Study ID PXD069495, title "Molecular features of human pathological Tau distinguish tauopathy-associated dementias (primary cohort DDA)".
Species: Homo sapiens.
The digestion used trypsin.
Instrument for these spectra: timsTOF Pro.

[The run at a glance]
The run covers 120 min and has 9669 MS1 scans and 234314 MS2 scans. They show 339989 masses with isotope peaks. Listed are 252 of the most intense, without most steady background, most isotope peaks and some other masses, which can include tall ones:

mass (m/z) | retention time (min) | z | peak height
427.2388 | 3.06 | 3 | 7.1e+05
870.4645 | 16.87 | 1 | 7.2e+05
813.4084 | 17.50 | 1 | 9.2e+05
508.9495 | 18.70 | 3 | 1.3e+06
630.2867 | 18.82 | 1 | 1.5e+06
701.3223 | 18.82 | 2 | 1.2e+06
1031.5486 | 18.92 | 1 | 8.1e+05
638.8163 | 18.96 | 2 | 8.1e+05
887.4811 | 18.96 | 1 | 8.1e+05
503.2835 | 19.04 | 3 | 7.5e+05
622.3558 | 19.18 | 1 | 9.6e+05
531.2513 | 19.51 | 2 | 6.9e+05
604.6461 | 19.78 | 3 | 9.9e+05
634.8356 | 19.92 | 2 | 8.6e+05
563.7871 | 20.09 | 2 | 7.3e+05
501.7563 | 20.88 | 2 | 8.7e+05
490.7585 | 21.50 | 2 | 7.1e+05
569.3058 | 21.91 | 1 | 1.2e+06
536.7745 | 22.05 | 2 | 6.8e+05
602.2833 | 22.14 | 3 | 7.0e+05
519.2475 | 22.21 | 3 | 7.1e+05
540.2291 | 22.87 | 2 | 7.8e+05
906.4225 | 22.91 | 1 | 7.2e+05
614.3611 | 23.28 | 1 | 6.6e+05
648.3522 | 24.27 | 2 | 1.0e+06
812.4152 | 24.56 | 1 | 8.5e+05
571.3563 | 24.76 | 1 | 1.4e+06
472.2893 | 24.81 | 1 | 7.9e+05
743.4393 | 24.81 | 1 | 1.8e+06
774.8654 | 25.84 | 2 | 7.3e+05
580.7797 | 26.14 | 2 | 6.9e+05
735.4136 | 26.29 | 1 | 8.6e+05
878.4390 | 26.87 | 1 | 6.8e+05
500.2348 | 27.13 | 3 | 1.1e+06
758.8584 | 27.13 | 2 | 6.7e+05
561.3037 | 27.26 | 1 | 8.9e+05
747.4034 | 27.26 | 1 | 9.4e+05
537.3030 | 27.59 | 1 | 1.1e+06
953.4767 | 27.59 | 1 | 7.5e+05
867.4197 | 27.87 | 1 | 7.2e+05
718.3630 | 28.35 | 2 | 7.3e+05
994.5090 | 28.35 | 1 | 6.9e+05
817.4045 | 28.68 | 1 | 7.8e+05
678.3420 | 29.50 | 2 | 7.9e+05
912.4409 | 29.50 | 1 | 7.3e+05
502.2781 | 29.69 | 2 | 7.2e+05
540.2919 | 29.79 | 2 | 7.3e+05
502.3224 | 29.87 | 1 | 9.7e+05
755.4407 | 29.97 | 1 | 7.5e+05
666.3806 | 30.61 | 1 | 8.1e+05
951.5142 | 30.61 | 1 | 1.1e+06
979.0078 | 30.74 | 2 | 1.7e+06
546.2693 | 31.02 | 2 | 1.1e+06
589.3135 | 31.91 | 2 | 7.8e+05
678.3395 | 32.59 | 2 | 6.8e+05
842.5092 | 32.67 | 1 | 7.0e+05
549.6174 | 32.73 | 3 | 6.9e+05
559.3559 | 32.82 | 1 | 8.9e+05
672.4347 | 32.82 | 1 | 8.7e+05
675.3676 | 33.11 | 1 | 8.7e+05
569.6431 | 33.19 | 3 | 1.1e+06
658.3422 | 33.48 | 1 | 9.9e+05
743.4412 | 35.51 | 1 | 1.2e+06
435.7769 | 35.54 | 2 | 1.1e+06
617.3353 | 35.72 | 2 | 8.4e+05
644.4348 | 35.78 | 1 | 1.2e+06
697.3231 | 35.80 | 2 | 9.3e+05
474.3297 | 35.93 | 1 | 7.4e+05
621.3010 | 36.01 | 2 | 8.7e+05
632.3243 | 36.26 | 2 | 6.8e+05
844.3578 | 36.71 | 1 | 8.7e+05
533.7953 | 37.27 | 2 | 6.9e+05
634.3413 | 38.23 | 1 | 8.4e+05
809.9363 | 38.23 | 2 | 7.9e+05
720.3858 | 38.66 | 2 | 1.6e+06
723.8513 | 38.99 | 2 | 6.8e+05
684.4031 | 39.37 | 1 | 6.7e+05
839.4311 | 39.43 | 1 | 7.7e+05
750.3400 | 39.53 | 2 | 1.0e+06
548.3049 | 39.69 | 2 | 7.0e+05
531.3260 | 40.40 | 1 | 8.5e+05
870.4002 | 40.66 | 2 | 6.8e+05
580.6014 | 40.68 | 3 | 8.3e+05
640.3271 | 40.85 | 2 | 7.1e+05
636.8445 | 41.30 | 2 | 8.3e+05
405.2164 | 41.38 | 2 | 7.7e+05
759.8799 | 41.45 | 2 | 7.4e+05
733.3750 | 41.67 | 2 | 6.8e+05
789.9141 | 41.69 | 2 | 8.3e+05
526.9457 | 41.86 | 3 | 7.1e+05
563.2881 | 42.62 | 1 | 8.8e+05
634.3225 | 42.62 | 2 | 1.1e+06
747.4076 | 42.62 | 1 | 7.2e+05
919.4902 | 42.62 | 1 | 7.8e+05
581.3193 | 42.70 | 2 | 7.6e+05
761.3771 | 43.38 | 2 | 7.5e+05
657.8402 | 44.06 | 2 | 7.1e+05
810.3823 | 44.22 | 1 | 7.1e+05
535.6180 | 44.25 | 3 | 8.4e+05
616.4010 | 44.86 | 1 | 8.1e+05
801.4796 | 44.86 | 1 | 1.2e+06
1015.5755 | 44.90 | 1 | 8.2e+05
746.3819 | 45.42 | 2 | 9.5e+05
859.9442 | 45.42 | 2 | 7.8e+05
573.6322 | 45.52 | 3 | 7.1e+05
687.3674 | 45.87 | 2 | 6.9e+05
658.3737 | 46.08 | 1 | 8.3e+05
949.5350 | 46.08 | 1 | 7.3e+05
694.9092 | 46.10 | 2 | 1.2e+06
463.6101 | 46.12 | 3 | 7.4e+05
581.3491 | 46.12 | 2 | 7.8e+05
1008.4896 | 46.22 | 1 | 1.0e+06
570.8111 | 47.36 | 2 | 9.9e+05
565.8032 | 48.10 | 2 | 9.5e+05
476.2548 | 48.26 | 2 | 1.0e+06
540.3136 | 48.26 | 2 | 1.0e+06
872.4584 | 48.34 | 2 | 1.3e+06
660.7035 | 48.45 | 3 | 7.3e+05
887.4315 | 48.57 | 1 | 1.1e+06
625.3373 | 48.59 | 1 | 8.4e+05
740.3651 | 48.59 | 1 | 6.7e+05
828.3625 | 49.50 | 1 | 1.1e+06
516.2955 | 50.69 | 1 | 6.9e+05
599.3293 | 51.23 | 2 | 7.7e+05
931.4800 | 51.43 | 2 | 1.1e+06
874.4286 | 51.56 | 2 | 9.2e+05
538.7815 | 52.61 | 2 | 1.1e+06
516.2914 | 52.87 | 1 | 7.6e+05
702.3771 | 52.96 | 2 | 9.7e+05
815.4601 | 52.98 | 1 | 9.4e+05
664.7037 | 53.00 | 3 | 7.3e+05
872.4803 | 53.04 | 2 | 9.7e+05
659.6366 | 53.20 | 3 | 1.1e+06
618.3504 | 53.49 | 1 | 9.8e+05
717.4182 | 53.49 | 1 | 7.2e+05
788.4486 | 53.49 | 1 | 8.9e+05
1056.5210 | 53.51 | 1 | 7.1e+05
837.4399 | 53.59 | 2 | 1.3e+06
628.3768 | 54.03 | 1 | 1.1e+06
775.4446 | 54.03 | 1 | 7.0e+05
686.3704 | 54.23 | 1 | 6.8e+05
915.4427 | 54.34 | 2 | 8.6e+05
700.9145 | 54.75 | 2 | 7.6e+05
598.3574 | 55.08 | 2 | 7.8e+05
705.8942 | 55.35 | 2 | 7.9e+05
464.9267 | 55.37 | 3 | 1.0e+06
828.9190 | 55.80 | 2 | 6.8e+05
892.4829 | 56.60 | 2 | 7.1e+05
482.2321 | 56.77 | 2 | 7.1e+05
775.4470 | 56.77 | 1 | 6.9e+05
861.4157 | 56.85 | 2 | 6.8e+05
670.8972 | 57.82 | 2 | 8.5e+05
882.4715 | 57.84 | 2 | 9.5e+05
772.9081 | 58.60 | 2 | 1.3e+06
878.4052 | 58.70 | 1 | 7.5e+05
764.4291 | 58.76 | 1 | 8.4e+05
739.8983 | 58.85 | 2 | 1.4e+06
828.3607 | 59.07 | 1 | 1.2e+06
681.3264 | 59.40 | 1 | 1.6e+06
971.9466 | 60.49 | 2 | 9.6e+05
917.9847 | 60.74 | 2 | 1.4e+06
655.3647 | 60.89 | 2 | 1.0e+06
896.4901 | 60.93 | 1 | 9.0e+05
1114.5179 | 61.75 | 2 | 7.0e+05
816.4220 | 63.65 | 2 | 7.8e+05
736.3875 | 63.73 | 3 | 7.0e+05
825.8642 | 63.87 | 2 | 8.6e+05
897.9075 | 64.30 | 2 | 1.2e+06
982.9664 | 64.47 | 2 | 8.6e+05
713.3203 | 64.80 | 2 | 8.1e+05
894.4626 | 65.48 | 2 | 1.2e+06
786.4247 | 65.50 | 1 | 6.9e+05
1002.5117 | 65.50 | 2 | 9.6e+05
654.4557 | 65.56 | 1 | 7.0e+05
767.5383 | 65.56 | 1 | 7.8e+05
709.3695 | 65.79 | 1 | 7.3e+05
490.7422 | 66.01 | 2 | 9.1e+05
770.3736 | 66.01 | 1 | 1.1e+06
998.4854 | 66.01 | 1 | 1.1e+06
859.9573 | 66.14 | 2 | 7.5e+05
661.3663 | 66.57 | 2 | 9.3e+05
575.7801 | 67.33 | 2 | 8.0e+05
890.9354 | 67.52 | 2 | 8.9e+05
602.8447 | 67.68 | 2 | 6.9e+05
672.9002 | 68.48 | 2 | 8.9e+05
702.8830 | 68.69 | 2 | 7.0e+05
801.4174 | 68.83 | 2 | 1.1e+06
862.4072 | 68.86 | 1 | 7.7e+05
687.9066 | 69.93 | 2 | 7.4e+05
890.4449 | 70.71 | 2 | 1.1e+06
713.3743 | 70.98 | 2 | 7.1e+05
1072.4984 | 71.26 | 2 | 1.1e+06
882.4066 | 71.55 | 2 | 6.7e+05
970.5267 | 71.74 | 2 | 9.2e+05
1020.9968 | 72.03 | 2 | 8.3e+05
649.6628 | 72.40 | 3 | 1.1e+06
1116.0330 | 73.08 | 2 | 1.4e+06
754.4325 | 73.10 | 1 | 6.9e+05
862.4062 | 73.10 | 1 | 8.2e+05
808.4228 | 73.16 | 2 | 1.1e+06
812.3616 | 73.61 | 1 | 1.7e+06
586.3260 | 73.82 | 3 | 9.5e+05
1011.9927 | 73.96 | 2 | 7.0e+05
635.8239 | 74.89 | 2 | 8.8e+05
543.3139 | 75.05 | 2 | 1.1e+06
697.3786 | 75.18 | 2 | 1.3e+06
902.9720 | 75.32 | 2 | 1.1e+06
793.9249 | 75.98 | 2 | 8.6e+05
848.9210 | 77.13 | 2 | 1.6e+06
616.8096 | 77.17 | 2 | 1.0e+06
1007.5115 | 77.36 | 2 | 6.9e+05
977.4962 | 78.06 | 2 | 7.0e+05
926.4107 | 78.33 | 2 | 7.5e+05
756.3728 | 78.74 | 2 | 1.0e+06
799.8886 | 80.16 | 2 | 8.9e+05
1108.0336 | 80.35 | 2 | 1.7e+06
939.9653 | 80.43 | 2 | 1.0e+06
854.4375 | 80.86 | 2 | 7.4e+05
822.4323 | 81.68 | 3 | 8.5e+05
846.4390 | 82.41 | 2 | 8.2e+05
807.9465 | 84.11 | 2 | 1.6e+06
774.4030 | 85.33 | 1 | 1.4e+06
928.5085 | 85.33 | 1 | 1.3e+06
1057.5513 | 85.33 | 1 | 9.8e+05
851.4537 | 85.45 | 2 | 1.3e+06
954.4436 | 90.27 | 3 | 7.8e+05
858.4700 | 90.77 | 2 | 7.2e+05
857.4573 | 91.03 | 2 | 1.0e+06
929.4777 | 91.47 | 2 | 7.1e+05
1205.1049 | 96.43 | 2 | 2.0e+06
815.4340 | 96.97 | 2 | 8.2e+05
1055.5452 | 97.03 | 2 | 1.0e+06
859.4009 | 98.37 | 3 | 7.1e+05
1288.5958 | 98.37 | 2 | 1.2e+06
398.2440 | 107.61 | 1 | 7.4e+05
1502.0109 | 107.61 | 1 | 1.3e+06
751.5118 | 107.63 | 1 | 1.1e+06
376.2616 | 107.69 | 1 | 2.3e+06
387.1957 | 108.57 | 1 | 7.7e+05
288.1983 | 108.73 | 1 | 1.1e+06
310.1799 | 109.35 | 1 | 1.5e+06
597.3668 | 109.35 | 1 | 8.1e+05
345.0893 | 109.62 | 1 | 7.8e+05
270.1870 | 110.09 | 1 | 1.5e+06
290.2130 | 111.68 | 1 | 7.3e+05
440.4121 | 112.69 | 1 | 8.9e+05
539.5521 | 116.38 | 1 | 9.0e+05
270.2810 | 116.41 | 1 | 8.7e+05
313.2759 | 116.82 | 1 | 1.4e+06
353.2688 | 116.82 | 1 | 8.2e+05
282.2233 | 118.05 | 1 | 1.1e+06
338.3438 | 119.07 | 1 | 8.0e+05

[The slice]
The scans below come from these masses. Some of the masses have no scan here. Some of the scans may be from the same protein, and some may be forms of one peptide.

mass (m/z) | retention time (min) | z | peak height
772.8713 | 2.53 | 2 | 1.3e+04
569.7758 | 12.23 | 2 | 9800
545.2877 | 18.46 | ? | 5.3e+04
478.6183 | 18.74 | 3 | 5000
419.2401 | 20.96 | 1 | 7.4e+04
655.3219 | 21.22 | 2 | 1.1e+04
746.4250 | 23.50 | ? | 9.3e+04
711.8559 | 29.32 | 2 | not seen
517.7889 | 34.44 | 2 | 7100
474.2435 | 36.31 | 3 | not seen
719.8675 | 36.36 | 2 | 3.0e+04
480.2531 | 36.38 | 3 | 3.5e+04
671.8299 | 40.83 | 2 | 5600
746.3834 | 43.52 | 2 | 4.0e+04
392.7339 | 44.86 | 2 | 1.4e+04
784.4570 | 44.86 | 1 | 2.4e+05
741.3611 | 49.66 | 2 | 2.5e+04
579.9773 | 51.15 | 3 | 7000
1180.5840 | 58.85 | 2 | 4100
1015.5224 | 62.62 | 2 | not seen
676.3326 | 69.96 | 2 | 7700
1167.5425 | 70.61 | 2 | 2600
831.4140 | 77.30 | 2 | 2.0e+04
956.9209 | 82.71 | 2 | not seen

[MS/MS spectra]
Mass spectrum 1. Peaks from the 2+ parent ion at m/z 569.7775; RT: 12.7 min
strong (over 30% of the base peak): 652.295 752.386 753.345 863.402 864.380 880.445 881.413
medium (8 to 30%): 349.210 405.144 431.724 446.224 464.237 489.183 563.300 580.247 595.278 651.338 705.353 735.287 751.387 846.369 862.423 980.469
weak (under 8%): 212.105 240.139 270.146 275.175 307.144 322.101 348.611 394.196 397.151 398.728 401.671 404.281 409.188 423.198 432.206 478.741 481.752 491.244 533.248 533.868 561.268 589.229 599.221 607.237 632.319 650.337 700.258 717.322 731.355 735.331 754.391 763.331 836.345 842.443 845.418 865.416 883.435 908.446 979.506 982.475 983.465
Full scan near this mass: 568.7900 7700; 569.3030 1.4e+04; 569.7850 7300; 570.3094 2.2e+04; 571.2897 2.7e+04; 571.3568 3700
Peptide: GTVQTGMDTTK
Confidence: 0.99
From: Perilipin-4 (PLIN4, Q96Q06)
Fragment annotation:
349.210: y3
464.237: y4
595.278: y5
652.295: y6
753.345: y7
881.413: y8
980.469: y9
446.224: y4-H2O
735.331: y7-H2O
863.402: y8-H2O
864.380: y8-NH3
432.206: y8-H2O++
240.139: b3-H2O
561.268: parent-NH3++
405.144: int. TGMD

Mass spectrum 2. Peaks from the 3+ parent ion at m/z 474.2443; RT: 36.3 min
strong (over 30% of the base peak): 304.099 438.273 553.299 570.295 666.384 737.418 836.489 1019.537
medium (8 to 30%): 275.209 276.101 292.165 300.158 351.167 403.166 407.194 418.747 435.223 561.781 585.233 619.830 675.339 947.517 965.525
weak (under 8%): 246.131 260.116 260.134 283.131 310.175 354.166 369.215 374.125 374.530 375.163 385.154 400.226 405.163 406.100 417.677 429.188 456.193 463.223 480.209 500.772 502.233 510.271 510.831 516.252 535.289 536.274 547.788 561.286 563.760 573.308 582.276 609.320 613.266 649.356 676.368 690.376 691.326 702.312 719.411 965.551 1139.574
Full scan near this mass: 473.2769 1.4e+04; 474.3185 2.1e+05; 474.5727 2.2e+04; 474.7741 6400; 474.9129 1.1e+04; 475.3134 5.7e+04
Peptide: (pyro)-EAVC(pam)EVALDYKK
Confidence: 0.75
From: Spectrin beta chain, non-erythrocytic 1 (SPTBN1, Q01082), if the peptide is right
Fragment annotation:
275.209: y2
438.273: y3
553.299: y4
666.384: y5
737.418: y6
369.215: y6++
836.489: y7
418.747: y7++
965.525: y8
1139.574: y9
570.295: y9++
619.830: y10++
456.193: b4
585.233: b5
535.289: y4-H2O
536.274: y4-NH3
649.356: y5-NH3
719.411: y6-H2O
947.517: y8-H2O
561.286: y9-H2O++
561.781: y9-NH3++
276.101: int. C(pam)E-CO
292.165: int. YK
300.158: int. EVA
304.099: int. C(pam)E
385.154: int. VC(pam)E-H2O
403.166: int. VC(pam)E
407.194: int. DYK
463.223: int. ALDY
502.233: int. VC(pam)EV

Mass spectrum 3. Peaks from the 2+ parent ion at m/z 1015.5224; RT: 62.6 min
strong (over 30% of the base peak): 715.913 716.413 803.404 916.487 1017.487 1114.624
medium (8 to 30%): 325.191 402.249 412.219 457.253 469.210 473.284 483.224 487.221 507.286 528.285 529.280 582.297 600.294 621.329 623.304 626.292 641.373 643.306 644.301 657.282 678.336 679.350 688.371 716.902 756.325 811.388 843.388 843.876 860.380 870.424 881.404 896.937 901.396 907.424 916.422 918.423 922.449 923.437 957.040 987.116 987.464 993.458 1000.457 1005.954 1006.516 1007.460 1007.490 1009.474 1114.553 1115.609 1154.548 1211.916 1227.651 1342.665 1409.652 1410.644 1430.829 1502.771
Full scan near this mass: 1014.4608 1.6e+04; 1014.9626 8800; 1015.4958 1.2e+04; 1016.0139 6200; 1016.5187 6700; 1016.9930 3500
Peptide: LTQNADC(pam)VVVLDNTALNR
Confidence: 0.90
From: Tubulin gamma-2 chain (TUBG2, Q9NRH3) (or a close relative)
Fragment annotation:
402.249: y3
473.284: y4
688.371: y6
803.404: y7
916.487: y8
1114.624: y10
1502.771: y13
528.285: b5
643.306: b6
916.422: b8
1114.553: b10
1227.651: b11
1342.665: b12
325.191: b3-H2O
1006.516: parent-H2O++

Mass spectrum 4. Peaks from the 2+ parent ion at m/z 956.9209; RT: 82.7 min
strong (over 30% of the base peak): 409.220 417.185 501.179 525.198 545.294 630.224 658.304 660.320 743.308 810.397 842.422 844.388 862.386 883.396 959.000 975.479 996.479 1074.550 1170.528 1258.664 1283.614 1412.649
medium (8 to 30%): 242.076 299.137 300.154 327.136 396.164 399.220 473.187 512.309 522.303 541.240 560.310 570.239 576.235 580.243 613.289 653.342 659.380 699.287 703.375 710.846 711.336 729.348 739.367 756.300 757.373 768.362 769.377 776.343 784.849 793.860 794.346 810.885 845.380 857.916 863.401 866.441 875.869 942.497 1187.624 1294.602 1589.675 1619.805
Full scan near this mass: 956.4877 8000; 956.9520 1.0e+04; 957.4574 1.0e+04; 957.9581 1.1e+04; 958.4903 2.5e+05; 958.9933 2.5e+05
Peptide: YYC(pam)ELC(pam)LDDMLYAR
Confidence: 0.99
From: Ras/Rap GTPase-activating protein SynGAP (SYNGAP1, Q96PV0)
Fragment annotation:
409.220: y3
522.303: y4
653.342: y5
768.362: y6
883.396: y7
996.479: y8
1170.528: y9
1283.614: y10
1412.649: y11
793.860: y12++
327.136: b2
501.179: b3
630.224: b4
743.308: b5
784.849: y12-H2O++
299.137: a2
473.187: a3
580.243: int. YC(pam)EL

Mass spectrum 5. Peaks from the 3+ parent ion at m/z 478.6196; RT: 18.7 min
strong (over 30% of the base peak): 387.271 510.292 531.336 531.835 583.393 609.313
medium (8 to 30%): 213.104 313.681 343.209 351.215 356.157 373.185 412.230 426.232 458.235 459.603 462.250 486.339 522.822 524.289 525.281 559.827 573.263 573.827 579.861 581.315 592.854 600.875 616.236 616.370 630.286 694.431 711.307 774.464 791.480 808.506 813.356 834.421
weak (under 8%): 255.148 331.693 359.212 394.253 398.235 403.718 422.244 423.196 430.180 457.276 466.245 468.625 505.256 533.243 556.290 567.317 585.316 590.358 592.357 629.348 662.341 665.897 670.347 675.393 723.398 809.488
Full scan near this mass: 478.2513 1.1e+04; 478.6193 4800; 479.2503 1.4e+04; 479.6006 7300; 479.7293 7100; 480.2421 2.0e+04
Peptide: SERPRPQPVVLR
Confidence: 0.99
From: Ras/Rap GTPase-activating protein SynGAP (SYNGAP1, Q96PV0)
Fragment annotation:
387.271: y3
486.339: y4
583.393: y5
808.506: y7
531.336: y9++
373.185: b3
723.398: b6
426.232: b7++
524.289: b9++
573.827: b10++
694.431: y6-NH3
791.480: y7-NH3
522.822: y9-NH3++
600.875: y10-NH3++
356.157: b3-NH3
609.313: b5-NH3
834.421: b7-NH3
466.245: b8-NH3++
351.215: int. PRP
422.244: int. PQPV
675.393: int. PRPQPV
531.835: y9++ iso1

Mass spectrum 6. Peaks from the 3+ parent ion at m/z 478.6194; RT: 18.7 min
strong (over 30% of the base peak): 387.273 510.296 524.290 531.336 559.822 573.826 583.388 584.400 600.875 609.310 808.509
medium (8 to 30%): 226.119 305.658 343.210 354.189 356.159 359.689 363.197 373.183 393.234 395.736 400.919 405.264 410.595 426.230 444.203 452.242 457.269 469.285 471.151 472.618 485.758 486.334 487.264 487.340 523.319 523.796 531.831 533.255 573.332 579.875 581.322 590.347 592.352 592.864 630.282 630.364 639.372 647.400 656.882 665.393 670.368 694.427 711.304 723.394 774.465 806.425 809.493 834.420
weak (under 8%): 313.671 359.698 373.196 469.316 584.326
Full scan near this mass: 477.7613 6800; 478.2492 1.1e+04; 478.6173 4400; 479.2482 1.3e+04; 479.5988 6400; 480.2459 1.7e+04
Same precursor as scan 5 and at about the same time. Recurring here: scan 5's b6, b7++, b9++, b10++, y3, y5, y7 and y9++.
Peptide: SERPRPQPVVLR
Confidence: 0.99
From: Ras/Rap GTPase-activating protein SynGAP (SYNGAP1, Q96PV0)
Fragment annotation:
387.273: y3
583.388: y5
808.509: y7
531.336: y9++
373.183: b3
313.671: b5++
723.394: b6
426.230: b7++
524.290: b9++
573.826: b10++
630.364: b11++
469.316: y4-NH3
694.427: y6-NH3
600.875: y10-NH3++
665.393: y11-NH3++
356.159: b3-NH3
609.310: b5-NH3
834.420: b7-NH3
472.618: parent-H2O+++
226.119: int. PQ

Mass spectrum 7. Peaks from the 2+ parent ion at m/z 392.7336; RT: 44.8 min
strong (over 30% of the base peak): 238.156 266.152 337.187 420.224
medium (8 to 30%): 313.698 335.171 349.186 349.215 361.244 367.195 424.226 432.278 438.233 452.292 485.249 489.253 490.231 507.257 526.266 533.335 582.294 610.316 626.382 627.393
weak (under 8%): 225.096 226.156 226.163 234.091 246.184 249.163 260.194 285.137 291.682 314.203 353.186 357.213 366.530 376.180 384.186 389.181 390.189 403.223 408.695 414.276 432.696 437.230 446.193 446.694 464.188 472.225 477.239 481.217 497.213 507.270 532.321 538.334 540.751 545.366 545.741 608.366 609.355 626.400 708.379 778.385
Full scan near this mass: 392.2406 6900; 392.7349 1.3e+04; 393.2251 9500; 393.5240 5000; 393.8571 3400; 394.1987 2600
Peptide: ASPPATLK
Confidence: 0.95
From: Chondroitin sulfate proteoglycan 4 (CSPG4, Q6UVK1)
Fragment annotation:
260.194: y2
361.244: y3
432.278: y4
626.382: y6
313.698: y6++
357.213: y7++
353.186: b4
424.226: b5
414.276: y4-H2O
608.366: y6-H2O
609.355: y6-NH3
335.171: b4-H2O
507.257: b6-H2O

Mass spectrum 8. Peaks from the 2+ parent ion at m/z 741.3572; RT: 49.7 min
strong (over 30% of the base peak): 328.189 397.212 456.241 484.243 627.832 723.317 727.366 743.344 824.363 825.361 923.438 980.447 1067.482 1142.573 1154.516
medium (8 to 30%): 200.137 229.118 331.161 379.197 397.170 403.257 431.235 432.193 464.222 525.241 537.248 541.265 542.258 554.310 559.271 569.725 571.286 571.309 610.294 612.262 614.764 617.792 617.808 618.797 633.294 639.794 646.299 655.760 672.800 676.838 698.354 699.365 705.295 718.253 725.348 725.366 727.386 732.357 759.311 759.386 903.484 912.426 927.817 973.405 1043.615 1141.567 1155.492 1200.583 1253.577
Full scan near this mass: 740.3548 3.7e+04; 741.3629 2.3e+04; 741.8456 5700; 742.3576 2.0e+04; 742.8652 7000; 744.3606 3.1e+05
Peptide: EVVSSGVTGAMDMAK
Confidence: 0.99
From: Perilipin-4 (PLIN4, Q96Q06)
Fragment annotation:
464.222: y4
723.317: y7
824.363: y8
923.438: y9
980.447: y10
1067.482: y11
1154.516: y12
1253.577: y13
676.838: y14++
229.118: b2
328.189: b3
559.271: b6
759.386: b8
705.295: y7-H2O
525.241: y11-H2O++
397.212: b4-H2O
484.243: b5-H2O
541.265: b6-H2O
732.357: parent-H2O++
331.161: int. VSSG

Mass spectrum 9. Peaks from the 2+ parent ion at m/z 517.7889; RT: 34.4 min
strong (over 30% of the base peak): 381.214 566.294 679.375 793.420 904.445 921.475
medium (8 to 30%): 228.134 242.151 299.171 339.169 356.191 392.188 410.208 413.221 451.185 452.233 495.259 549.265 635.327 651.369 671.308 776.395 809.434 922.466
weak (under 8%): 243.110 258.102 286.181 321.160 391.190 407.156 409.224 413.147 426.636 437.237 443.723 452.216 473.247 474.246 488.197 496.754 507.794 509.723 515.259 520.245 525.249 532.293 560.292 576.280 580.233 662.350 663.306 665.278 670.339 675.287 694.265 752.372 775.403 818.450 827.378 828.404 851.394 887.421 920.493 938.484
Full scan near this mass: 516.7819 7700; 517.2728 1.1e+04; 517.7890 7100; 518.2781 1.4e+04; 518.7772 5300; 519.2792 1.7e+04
Peptide: IQNLANFSK
Confidence: 0.99
From: Ras/Rap GTPase-activating protein SynGAP (SYNGAP1, Q96PV0)
Fragment annotation:
381.214: y3
495.259: y4
566.294: y5
679.375: y6
793.420: y7
921.475: y8
242.151: b2
356.191: b3
549.265: y5-NH3
662.350: y6-NH3
775.403: y7-H2O
776.395: y7-NH3
904.445: y8-NH3
452.233: y8-H2O++
339.169: b3-NH3
228.134: int. NL
243.110: int. QN
299.171: int. NLA

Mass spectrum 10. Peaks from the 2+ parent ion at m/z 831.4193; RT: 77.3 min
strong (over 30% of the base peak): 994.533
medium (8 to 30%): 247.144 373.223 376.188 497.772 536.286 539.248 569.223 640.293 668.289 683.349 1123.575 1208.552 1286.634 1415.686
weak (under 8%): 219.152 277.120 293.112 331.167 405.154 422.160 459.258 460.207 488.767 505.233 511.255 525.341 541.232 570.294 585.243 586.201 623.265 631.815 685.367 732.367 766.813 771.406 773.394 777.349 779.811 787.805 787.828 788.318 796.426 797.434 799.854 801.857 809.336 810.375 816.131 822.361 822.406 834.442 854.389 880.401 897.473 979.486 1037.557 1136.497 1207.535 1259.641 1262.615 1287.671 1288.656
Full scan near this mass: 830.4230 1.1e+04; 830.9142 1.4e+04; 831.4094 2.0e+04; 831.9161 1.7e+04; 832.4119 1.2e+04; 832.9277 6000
Peptide: VFEYEPTIFYPTR
Confidence: 0.99
From: Isoform 2 of YjeF N-terminal domain-containing protein 3 (YJEFN3, A6XGL0-2) (or a close relative)
Fragment annotation:
373.223: y3
536.286: y4
683.349: y5
796.426: y6
897.473: y7
994.533: y8
497.772: y8++
1123.575: y9
1286.634: y10
1415.686: y11
247.144: b2
376.188: b3
539.248: b4
668.289: b5
979.486: b8
488.767: y8-H2O++
219.152: a2
511.255: a4
640.293: a5
822.406: parent-H2O++
277.120: int. FE
293.112: int. EY
459.258: int. PTIF
569.223: int. FEYE
Likely also present: VQLIAMDLPM(ox)VSGDR, 2+, precursor 830.93. Ions: b5 525.341, b7 771.406, y7 777.349, y11 1207.535

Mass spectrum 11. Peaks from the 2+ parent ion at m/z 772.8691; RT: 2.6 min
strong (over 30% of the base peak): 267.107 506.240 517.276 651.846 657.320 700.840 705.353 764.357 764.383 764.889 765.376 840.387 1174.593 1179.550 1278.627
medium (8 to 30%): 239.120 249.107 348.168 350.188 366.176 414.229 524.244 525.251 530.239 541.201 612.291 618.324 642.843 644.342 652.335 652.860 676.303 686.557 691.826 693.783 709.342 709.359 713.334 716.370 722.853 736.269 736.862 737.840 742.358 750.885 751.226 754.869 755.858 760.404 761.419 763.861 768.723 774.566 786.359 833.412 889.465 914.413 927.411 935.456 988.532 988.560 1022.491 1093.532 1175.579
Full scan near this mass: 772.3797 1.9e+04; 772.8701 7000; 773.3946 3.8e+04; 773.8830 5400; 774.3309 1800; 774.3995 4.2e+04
Peptide: HEVSASTQSTPASSR
Confidence: 0.99
From: Spectrin beta chain, non-erythrocytic 1 (SPTBN1, Q01082)
Fragment annotation:
517.276: y5
618.324: y6
705.353: y7
833.412: y8
1179.550: y12
1278.627: y13
267.107: b2
366.176: b3
524.244: b5
840.387: b8
927.411: b9
348.168: b3-H2O
506.240: b5-H2O
763.861: parent-H2O++
764.357: parent-NH3++
Likely also present: NEKGEVEQEKLDK, 2+, precursor 773.39. Ions: b6 657.320, b7 786.359, y7 889.465, y8 988.532, y10 1174.593

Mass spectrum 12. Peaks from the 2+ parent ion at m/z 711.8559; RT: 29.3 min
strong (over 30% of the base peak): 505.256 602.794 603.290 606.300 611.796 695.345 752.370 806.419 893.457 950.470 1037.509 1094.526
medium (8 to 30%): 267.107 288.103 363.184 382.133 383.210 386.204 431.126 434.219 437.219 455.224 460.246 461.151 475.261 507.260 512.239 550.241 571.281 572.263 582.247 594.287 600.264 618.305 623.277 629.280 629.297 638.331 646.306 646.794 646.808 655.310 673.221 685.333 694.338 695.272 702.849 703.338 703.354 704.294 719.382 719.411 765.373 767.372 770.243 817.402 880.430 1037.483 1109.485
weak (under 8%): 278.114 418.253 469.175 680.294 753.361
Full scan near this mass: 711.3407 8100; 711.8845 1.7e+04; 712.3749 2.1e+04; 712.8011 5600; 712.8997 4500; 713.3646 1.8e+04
Peptide: LSQGSGSSITAAGMR
Confidence: 0.99
From: Ras/Rap GTPase-activating protein SynGAP (SYNGAP1, Q96PV0)
Fragment annotation:
363.184: y3
434.219: y4
505.256: y5
606.300: y6
719.382: y7
806.419: y8
893.457: y9
950.470: y10
1037.509: y11
1094.526: y12
611.796: y13++
655.310: y14++
386.204: b4
817.402: b9
602.794: y13-H2O++
603.290: y13-NH3++
646.306: y14-H2O++
646.794: y14-NH3++
455.224: b5-H2O
512.239: b6-H2O
600.264: b7-NH3
702.849: parent-H2O++
703.338: parent-NH3++
646.808: y14-H2O++ iso1
703.354: parent-H2O++ iso1

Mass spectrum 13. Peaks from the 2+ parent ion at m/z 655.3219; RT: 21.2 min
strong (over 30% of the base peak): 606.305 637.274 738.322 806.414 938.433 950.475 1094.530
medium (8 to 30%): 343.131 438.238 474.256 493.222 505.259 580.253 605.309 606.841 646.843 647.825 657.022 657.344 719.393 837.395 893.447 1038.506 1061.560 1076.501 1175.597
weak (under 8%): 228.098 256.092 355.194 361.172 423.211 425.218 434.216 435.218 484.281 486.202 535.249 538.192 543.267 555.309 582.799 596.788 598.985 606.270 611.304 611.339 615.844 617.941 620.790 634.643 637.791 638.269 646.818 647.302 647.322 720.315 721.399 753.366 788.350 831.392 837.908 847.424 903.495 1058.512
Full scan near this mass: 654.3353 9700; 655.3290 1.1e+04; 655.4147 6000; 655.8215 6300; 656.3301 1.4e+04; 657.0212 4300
Against scan 12, this peptide measures about 113.07 Da lighter. The peaks in common include scan 12's y4, y5, y6, y7, y8, y9, y10 and y12.
Peptide: SQGSGSSITAAGMR
Confidence: 0.90
From: Ras/Rap GTPase-activating protein SynGAP (SYNGAP1, Q96PV0)
Fragment annotation:
434.216: y4
505.259: y5
606.305: y6
719.393: y7
806.414: y8
893.447: y9
950.475: y10
1094.530: y12
1076.501: y12-H2O
256.092: b3-NH3
343.131: b4-NH3
486.202: b6-H2O
788.350: b9-NH3

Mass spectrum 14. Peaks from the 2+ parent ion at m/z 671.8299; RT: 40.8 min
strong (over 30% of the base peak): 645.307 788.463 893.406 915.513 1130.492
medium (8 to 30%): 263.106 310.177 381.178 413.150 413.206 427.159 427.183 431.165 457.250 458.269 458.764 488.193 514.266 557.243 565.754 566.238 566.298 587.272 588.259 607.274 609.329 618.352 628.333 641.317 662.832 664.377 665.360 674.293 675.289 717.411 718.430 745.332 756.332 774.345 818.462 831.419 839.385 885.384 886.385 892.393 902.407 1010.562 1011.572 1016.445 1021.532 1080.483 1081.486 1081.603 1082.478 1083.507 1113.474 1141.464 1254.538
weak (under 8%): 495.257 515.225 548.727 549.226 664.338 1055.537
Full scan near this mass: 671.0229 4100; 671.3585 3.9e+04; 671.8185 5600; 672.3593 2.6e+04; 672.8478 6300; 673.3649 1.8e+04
Peptide: VINNQEMGFYK
Confidence: 0.99
From: Spectrin beta chain, non-erythrocytic 1 (SPTBN1, Q01082)
Fragment annotation:
310.177: y2
457.250: y3
514.266: y4
645.307: y5
774.345: y6
902.407: y7
1016.445: y8
1130.492: y9
565.754: y9++
756.332: y6-H2O
885.384: y7-NH3
1113.474: y9-NH3
557.243: y9-NH3++
662.832: parent-H2O++

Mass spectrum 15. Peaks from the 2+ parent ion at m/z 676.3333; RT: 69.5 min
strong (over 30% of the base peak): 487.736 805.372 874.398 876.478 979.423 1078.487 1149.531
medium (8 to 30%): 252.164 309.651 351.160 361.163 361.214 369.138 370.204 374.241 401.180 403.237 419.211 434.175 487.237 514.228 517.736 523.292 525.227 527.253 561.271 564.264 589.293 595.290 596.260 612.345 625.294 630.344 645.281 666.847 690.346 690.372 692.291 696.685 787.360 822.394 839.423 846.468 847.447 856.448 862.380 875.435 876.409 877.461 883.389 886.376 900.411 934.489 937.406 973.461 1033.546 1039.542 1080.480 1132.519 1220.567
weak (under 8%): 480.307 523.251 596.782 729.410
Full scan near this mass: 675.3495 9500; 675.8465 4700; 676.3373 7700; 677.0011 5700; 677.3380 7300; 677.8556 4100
Peptide: LPGYTGTDC(pam)VAAL
Confidence: 0.98
From: Isoform 2 of YjeF N-terminal domain-containing protein 3 (YJEFN3, A6XGL0-2) (or a close relative)
Fragment annotation:
589.293: b6
690.346: b7
805.372: b8
979.423: b9
1078.487: b10
1149.531: b11
1220.567: b12
787.360: b8-H2O

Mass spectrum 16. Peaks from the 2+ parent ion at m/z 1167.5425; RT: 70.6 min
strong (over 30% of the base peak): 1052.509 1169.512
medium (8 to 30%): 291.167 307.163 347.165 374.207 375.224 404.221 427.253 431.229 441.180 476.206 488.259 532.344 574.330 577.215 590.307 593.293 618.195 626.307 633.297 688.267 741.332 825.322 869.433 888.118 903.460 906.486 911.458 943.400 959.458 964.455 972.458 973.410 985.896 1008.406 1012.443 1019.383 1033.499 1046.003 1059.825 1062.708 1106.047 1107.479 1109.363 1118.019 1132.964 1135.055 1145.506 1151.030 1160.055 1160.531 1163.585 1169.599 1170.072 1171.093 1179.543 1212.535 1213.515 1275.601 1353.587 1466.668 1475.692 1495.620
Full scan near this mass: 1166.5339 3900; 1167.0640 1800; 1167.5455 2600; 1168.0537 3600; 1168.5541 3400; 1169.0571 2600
Peptide: TEPGGSQLVEQFTQQDLEDGR
Confidence: 0.60
From: Chondroitin sulfate proteoglycan 4 (CSPG4, Q6UVK1), if the peptide is right
Fragment annotation:
347.165: y3
476.206: y4
1052.509: y19++
869.433: b9
943.400: y8-NH3

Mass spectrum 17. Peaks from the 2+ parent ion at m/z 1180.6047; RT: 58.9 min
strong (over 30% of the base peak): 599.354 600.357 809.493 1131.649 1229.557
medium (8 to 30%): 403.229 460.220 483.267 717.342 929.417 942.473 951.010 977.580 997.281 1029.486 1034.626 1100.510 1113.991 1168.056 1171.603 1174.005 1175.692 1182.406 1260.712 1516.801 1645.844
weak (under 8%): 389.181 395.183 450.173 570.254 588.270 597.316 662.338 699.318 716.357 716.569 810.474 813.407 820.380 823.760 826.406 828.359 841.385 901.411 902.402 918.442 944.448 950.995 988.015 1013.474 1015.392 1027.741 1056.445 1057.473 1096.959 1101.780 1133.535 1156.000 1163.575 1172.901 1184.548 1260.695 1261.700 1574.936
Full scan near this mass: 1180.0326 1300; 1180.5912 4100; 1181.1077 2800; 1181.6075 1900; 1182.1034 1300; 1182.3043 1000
Peptide: TC(pam)IAQQQGGAAEPGPAPIPVEVR
Confidence: 0.99
From: Leucine-rich repeat-containing protein 14 (LRRC14, Q15048)
Fragment annotation:
403.229: y3
599.354: y5
809.493: y7
977.580: y9
1131.649: y11
1260.695: y12
1516.801: y16
950.995: y19++
389.181: b3
460.220: b4
588.270: b5
901.411: b8
1029.486: b10
1100.510: b11
1229.557: b12
942.473: y19-NH3++
699.318: b6-NH3
1171.603: parent-H2O++
1261.700: y12 iso1

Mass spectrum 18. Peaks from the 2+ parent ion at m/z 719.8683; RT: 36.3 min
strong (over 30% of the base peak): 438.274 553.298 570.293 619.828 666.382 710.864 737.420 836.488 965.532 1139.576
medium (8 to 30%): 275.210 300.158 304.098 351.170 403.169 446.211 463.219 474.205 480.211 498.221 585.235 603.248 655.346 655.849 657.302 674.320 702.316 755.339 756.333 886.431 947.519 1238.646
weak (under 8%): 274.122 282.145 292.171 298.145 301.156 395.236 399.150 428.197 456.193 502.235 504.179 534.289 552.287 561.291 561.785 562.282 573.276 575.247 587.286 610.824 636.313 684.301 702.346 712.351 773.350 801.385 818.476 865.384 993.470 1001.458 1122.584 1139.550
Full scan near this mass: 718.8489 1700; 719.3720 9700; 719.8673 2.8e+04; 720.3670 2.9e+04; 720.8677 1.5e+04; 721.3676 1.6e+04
Peptide: EAVC(pam)EVALDYKK
Confidence: 0.99
From: Spectrin beta chain, non-erythrocytic 1 (SPTBN1, Q01082)
Fragment annotation:
275.210: y2
438.274: y3
553.298: y4
666.382: y5
737.420: y6
836.488: y7
965.532: y8
1139.576: y9
570.293: y9++
1238.646: y10
619.828: y10++
655.346: y11++
300.158: b3
474.205: b4
603.248: b5
702.316: b6
773.350: b7
886.431: b8
1001.458: b9
818.476: y7-H2O
947.519: y8-H2O
561.291: y9-H2O++
561.785: y9-NH3++
610.824: y10-H2O++
282.145: b3-H2O
456.193: b4-H2O
585.235: b5-H2O
684.301: b6-H2O
755.339: b7-H2O
446.211: a4
575.247: a5
674.320: a6
710.864: parent-H2O++
274.122: int. VC(pam)
304.098: int. C(pam)E
463.219: int. ALDY
502.235: int. VC(pam)EV
562.282: y9-NH3++ iso1
655.849: y11++ iso1

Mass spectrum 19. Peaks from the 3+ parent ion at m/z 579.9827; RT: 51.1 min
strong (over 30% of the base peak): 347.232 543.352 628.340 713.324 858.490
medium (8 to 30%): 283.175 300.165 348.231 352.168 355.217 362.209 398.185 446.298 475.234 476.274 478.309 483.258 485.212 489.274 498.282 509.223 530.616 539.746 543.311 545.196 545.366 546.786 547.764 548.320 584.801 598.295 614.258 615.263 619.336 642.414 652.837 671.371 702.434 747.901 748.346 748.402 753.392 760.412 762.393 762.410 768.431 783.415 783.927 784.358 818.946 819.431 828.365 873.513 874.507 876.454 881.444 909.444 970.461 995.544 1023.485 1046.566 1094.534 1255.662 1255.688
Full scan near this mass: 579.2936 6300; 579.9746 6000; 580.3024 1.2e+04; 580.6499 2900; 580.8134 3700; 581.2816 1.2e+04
Peptide: TAAS(-h2o)GIPYHSEVPVSLK
Confidence: 0.85
From: Spectrin beta chain, non-erythrocytic 1 (SPTBN1, Q01082)
Fragment annotation:
347.232: y3
446.298: y4
543.352: y5
642.414: y6
858.490: y8
995.544: y9
498.282: y9++
1255.662: y11
628.340: y11++
747.901: y14++
783.415: y15++
818.946: y16++
483.258: b6
598.295: b12++
489.274: y9-H2O++
619.336: y11-H2O++
352.168: b5-H2O
475.234: b10-H2O++
539.746: b11-H2O++
398.185: int. PYH
485.212: int. PYHS
614.258: int. PYHSE
713.324: int. PYHSEV

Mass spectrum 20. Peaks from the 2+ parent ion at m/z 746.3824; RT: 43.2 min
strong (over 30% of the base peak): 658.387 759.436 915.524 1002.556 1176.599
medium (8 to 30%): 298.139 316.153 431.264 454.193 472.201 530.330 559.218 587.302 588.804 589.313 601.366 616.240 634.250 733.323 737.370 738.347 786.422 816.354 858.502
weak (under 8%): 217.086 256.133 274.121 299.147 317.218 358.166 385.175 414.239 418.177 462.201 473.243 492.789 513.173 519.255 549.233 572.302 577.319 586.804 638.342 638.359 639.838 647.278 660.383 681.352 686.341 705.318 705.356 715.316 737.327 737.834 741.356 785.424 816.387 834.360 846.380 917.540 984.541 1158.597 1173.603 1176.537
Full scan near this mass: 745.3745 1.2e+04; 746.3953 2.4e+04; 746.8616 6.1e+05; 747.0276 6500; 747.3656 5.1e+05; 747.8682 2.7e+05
Peptide: DTVC(pam)SGVTGAVNVAK
Confidence: 0.99
From: Perilipin-4 (PLIN4, Q96Q06)
Fragment annotation:
317.218: y3
431.264: y4
530.330: y5
601.366: y6
658.387: y7
759.436: y8
858.502: y9
915.524: y10
1002.556: y11
1176.599: y12
588.804: y12++
638.342: y13++
316.153: b3
634.250: b6
733.323: b7
834.360: b8
414.239: y4-NH3
984.541: y11-H2O
1158.597: y12-H2O
298.139: b3-H2O
559.218: b5-H2O
616.240: b6-H2O
816.354: b8-H2O
737.370: parent-H2O++
274.121: int. VC(pam)
418.177: int. VC(pam)SG
462.201: int. TVC(pam)S

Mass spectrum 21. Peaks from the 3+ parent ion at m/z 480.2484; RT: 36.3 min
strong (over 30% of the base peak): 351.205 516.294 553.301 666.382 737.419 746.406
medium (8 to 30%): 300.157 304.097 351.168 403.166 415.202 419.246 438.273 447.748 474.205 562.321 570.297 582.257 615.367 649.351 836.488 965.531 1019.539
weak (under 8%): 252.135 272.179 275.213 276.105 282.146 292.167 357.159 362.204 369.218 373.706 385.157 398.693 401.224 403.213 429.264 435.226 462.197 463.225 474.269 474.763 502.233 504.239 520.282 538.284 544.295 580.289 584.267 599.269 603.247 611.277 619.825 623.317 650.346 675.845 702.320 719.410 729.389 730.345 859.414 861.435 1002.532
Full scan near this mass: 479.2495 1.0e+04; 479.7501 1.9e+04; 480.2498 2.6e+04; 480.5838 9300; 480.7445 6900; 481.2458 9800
Same neutral mass as scan 18, at another charge and at about the same time. Shared peaks include that scan's y3, y4, y5, y6, y7, y8, y9++ and y10++.
Peptide: EAVC(pam)EVALDYKK
Confidence: 0.99
From: Spectrin beta chain, non-erythrocytic 1 (SPTBN1, Q01082)
Fragment annotation:
275.213: y2
438.273: y3
553.301: y4
666.382: y5
737.419: y6
369.218: y6++
836.488: y7
965.531: y8
570.297: y9++
619.825: y10++
300.157: b3
474.205: b4
603.247: b5
702.320: b6
649.351: y5-NH3
719.410: y6-H2O
474.269: y8-H2O++
474.763: y8-NH3++
282.146: b3-H2O
385.157: int. VC(pam)E-H2O
403.166: int. VC(pam)E
463.225: int. ALDY
502.233: int. VC(pam)EV
520.282: int. LDYK

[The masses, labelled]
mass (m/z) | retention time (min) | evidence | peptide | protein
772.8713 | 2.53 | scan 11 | HEVSASTQSTPASSR | SPTBN1
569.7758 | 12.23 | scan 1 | GTVQTGMDTTK | PLIN4
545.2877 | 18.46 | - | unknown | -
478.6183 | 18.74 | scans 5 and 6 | SERPRPQPVVLR | SYNGAP1
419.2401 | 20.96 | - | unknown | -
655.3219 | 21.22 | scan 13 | SQGSGSSITAAGMR | SYNGAP1
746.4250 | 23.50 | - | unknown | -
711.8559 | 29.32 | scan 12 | LSQGSGSSITAAGMR | SYNGAP1
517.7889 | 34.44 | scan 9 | IQNLANFSK | SYNGAP1
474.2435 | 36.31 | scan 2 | (pyro)-EAVC(pam)EVALDYKK (uncertain) | SPTBN1, if the peptide is right
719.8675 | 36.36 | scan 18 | EAVC(pam)EVALDYKK | SPTBN1
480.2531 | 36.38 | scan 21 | EAVC(pam)EVALDYKK | SPTBN1
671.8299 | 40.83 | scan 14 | VINNQEMGFYK | SPTBN1
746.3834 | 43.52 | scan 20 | DTVC(pam)SGVTGAVNVAK | PLIN4
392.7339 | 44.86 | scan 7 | ASPPATLK | CSPG4
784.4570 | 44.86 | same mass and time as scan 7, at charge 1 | ASPPATLK | CSPG4
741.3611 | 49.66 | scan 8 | EVVSSGVTGAMDMAK | PLIN4
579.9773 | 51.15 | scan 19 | TAAS(-h2o)GIPYHSEVPVSLK | SPTBN1
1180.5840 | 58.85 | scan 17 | TC(pam)IAQQQGGAAEPGPAPIPVEVR | LRRC14
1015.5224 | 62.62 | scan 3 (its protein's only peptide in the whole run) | LTQNADC(pam)VVVLDNTALNR | TUBG2 (or a close relative) (rests on one peptide)
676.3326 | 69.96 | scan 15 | LPGYTGTDC(pam)VAAL | YJEFN3 (or a close relative)
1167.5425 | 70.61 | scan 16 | TEPGGSQLVEQFTQQDLEDGR (uncertain) | CSPG4, if the peptide is right
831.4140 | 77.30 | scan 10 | VFEYEPTIFYPTR | YJEFN3 (or a close relative)
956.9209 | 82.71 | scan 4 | YYC(pam)ELC(pam)LDDMLYAR | SYNGAP1

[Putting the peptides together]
- Scans 1, 8 and 20: 3 peptides of Perilipin-4 (PLIN4, Q96Q06). These scans cover residues 137-151, 614-624 and 929-943 of its 1371 residues.
- Scans 4, 5, 6, 9, 12 and 13: 5 peptides of Ras/Rap GTPase-activating protein SynGAP (SYNGAP1, Q96PV0). These scans cover residues 280-293, 630-638, 738-749 and 891-905 of its 1343 residues.
- Scans 10 and 15: 2 peptides of Isoform 2 of YjeF N-terminal domain-containing protein 3 (YJEFN3, A6XGL0-2). These scans cover residues 92-104 and 237-249 of its 249 residues. Each could also come from a close relative.
- Scans 11, 14, 18, 19 and 21: 4 peptides of Spectrin beta chain, non-erythrocytic 1 (SPTBN1, Q01082). These scans cover residues 2228-2238, 2242-2270 and 2311-2325 of its 2364 residues. Scan 2 may belong here too.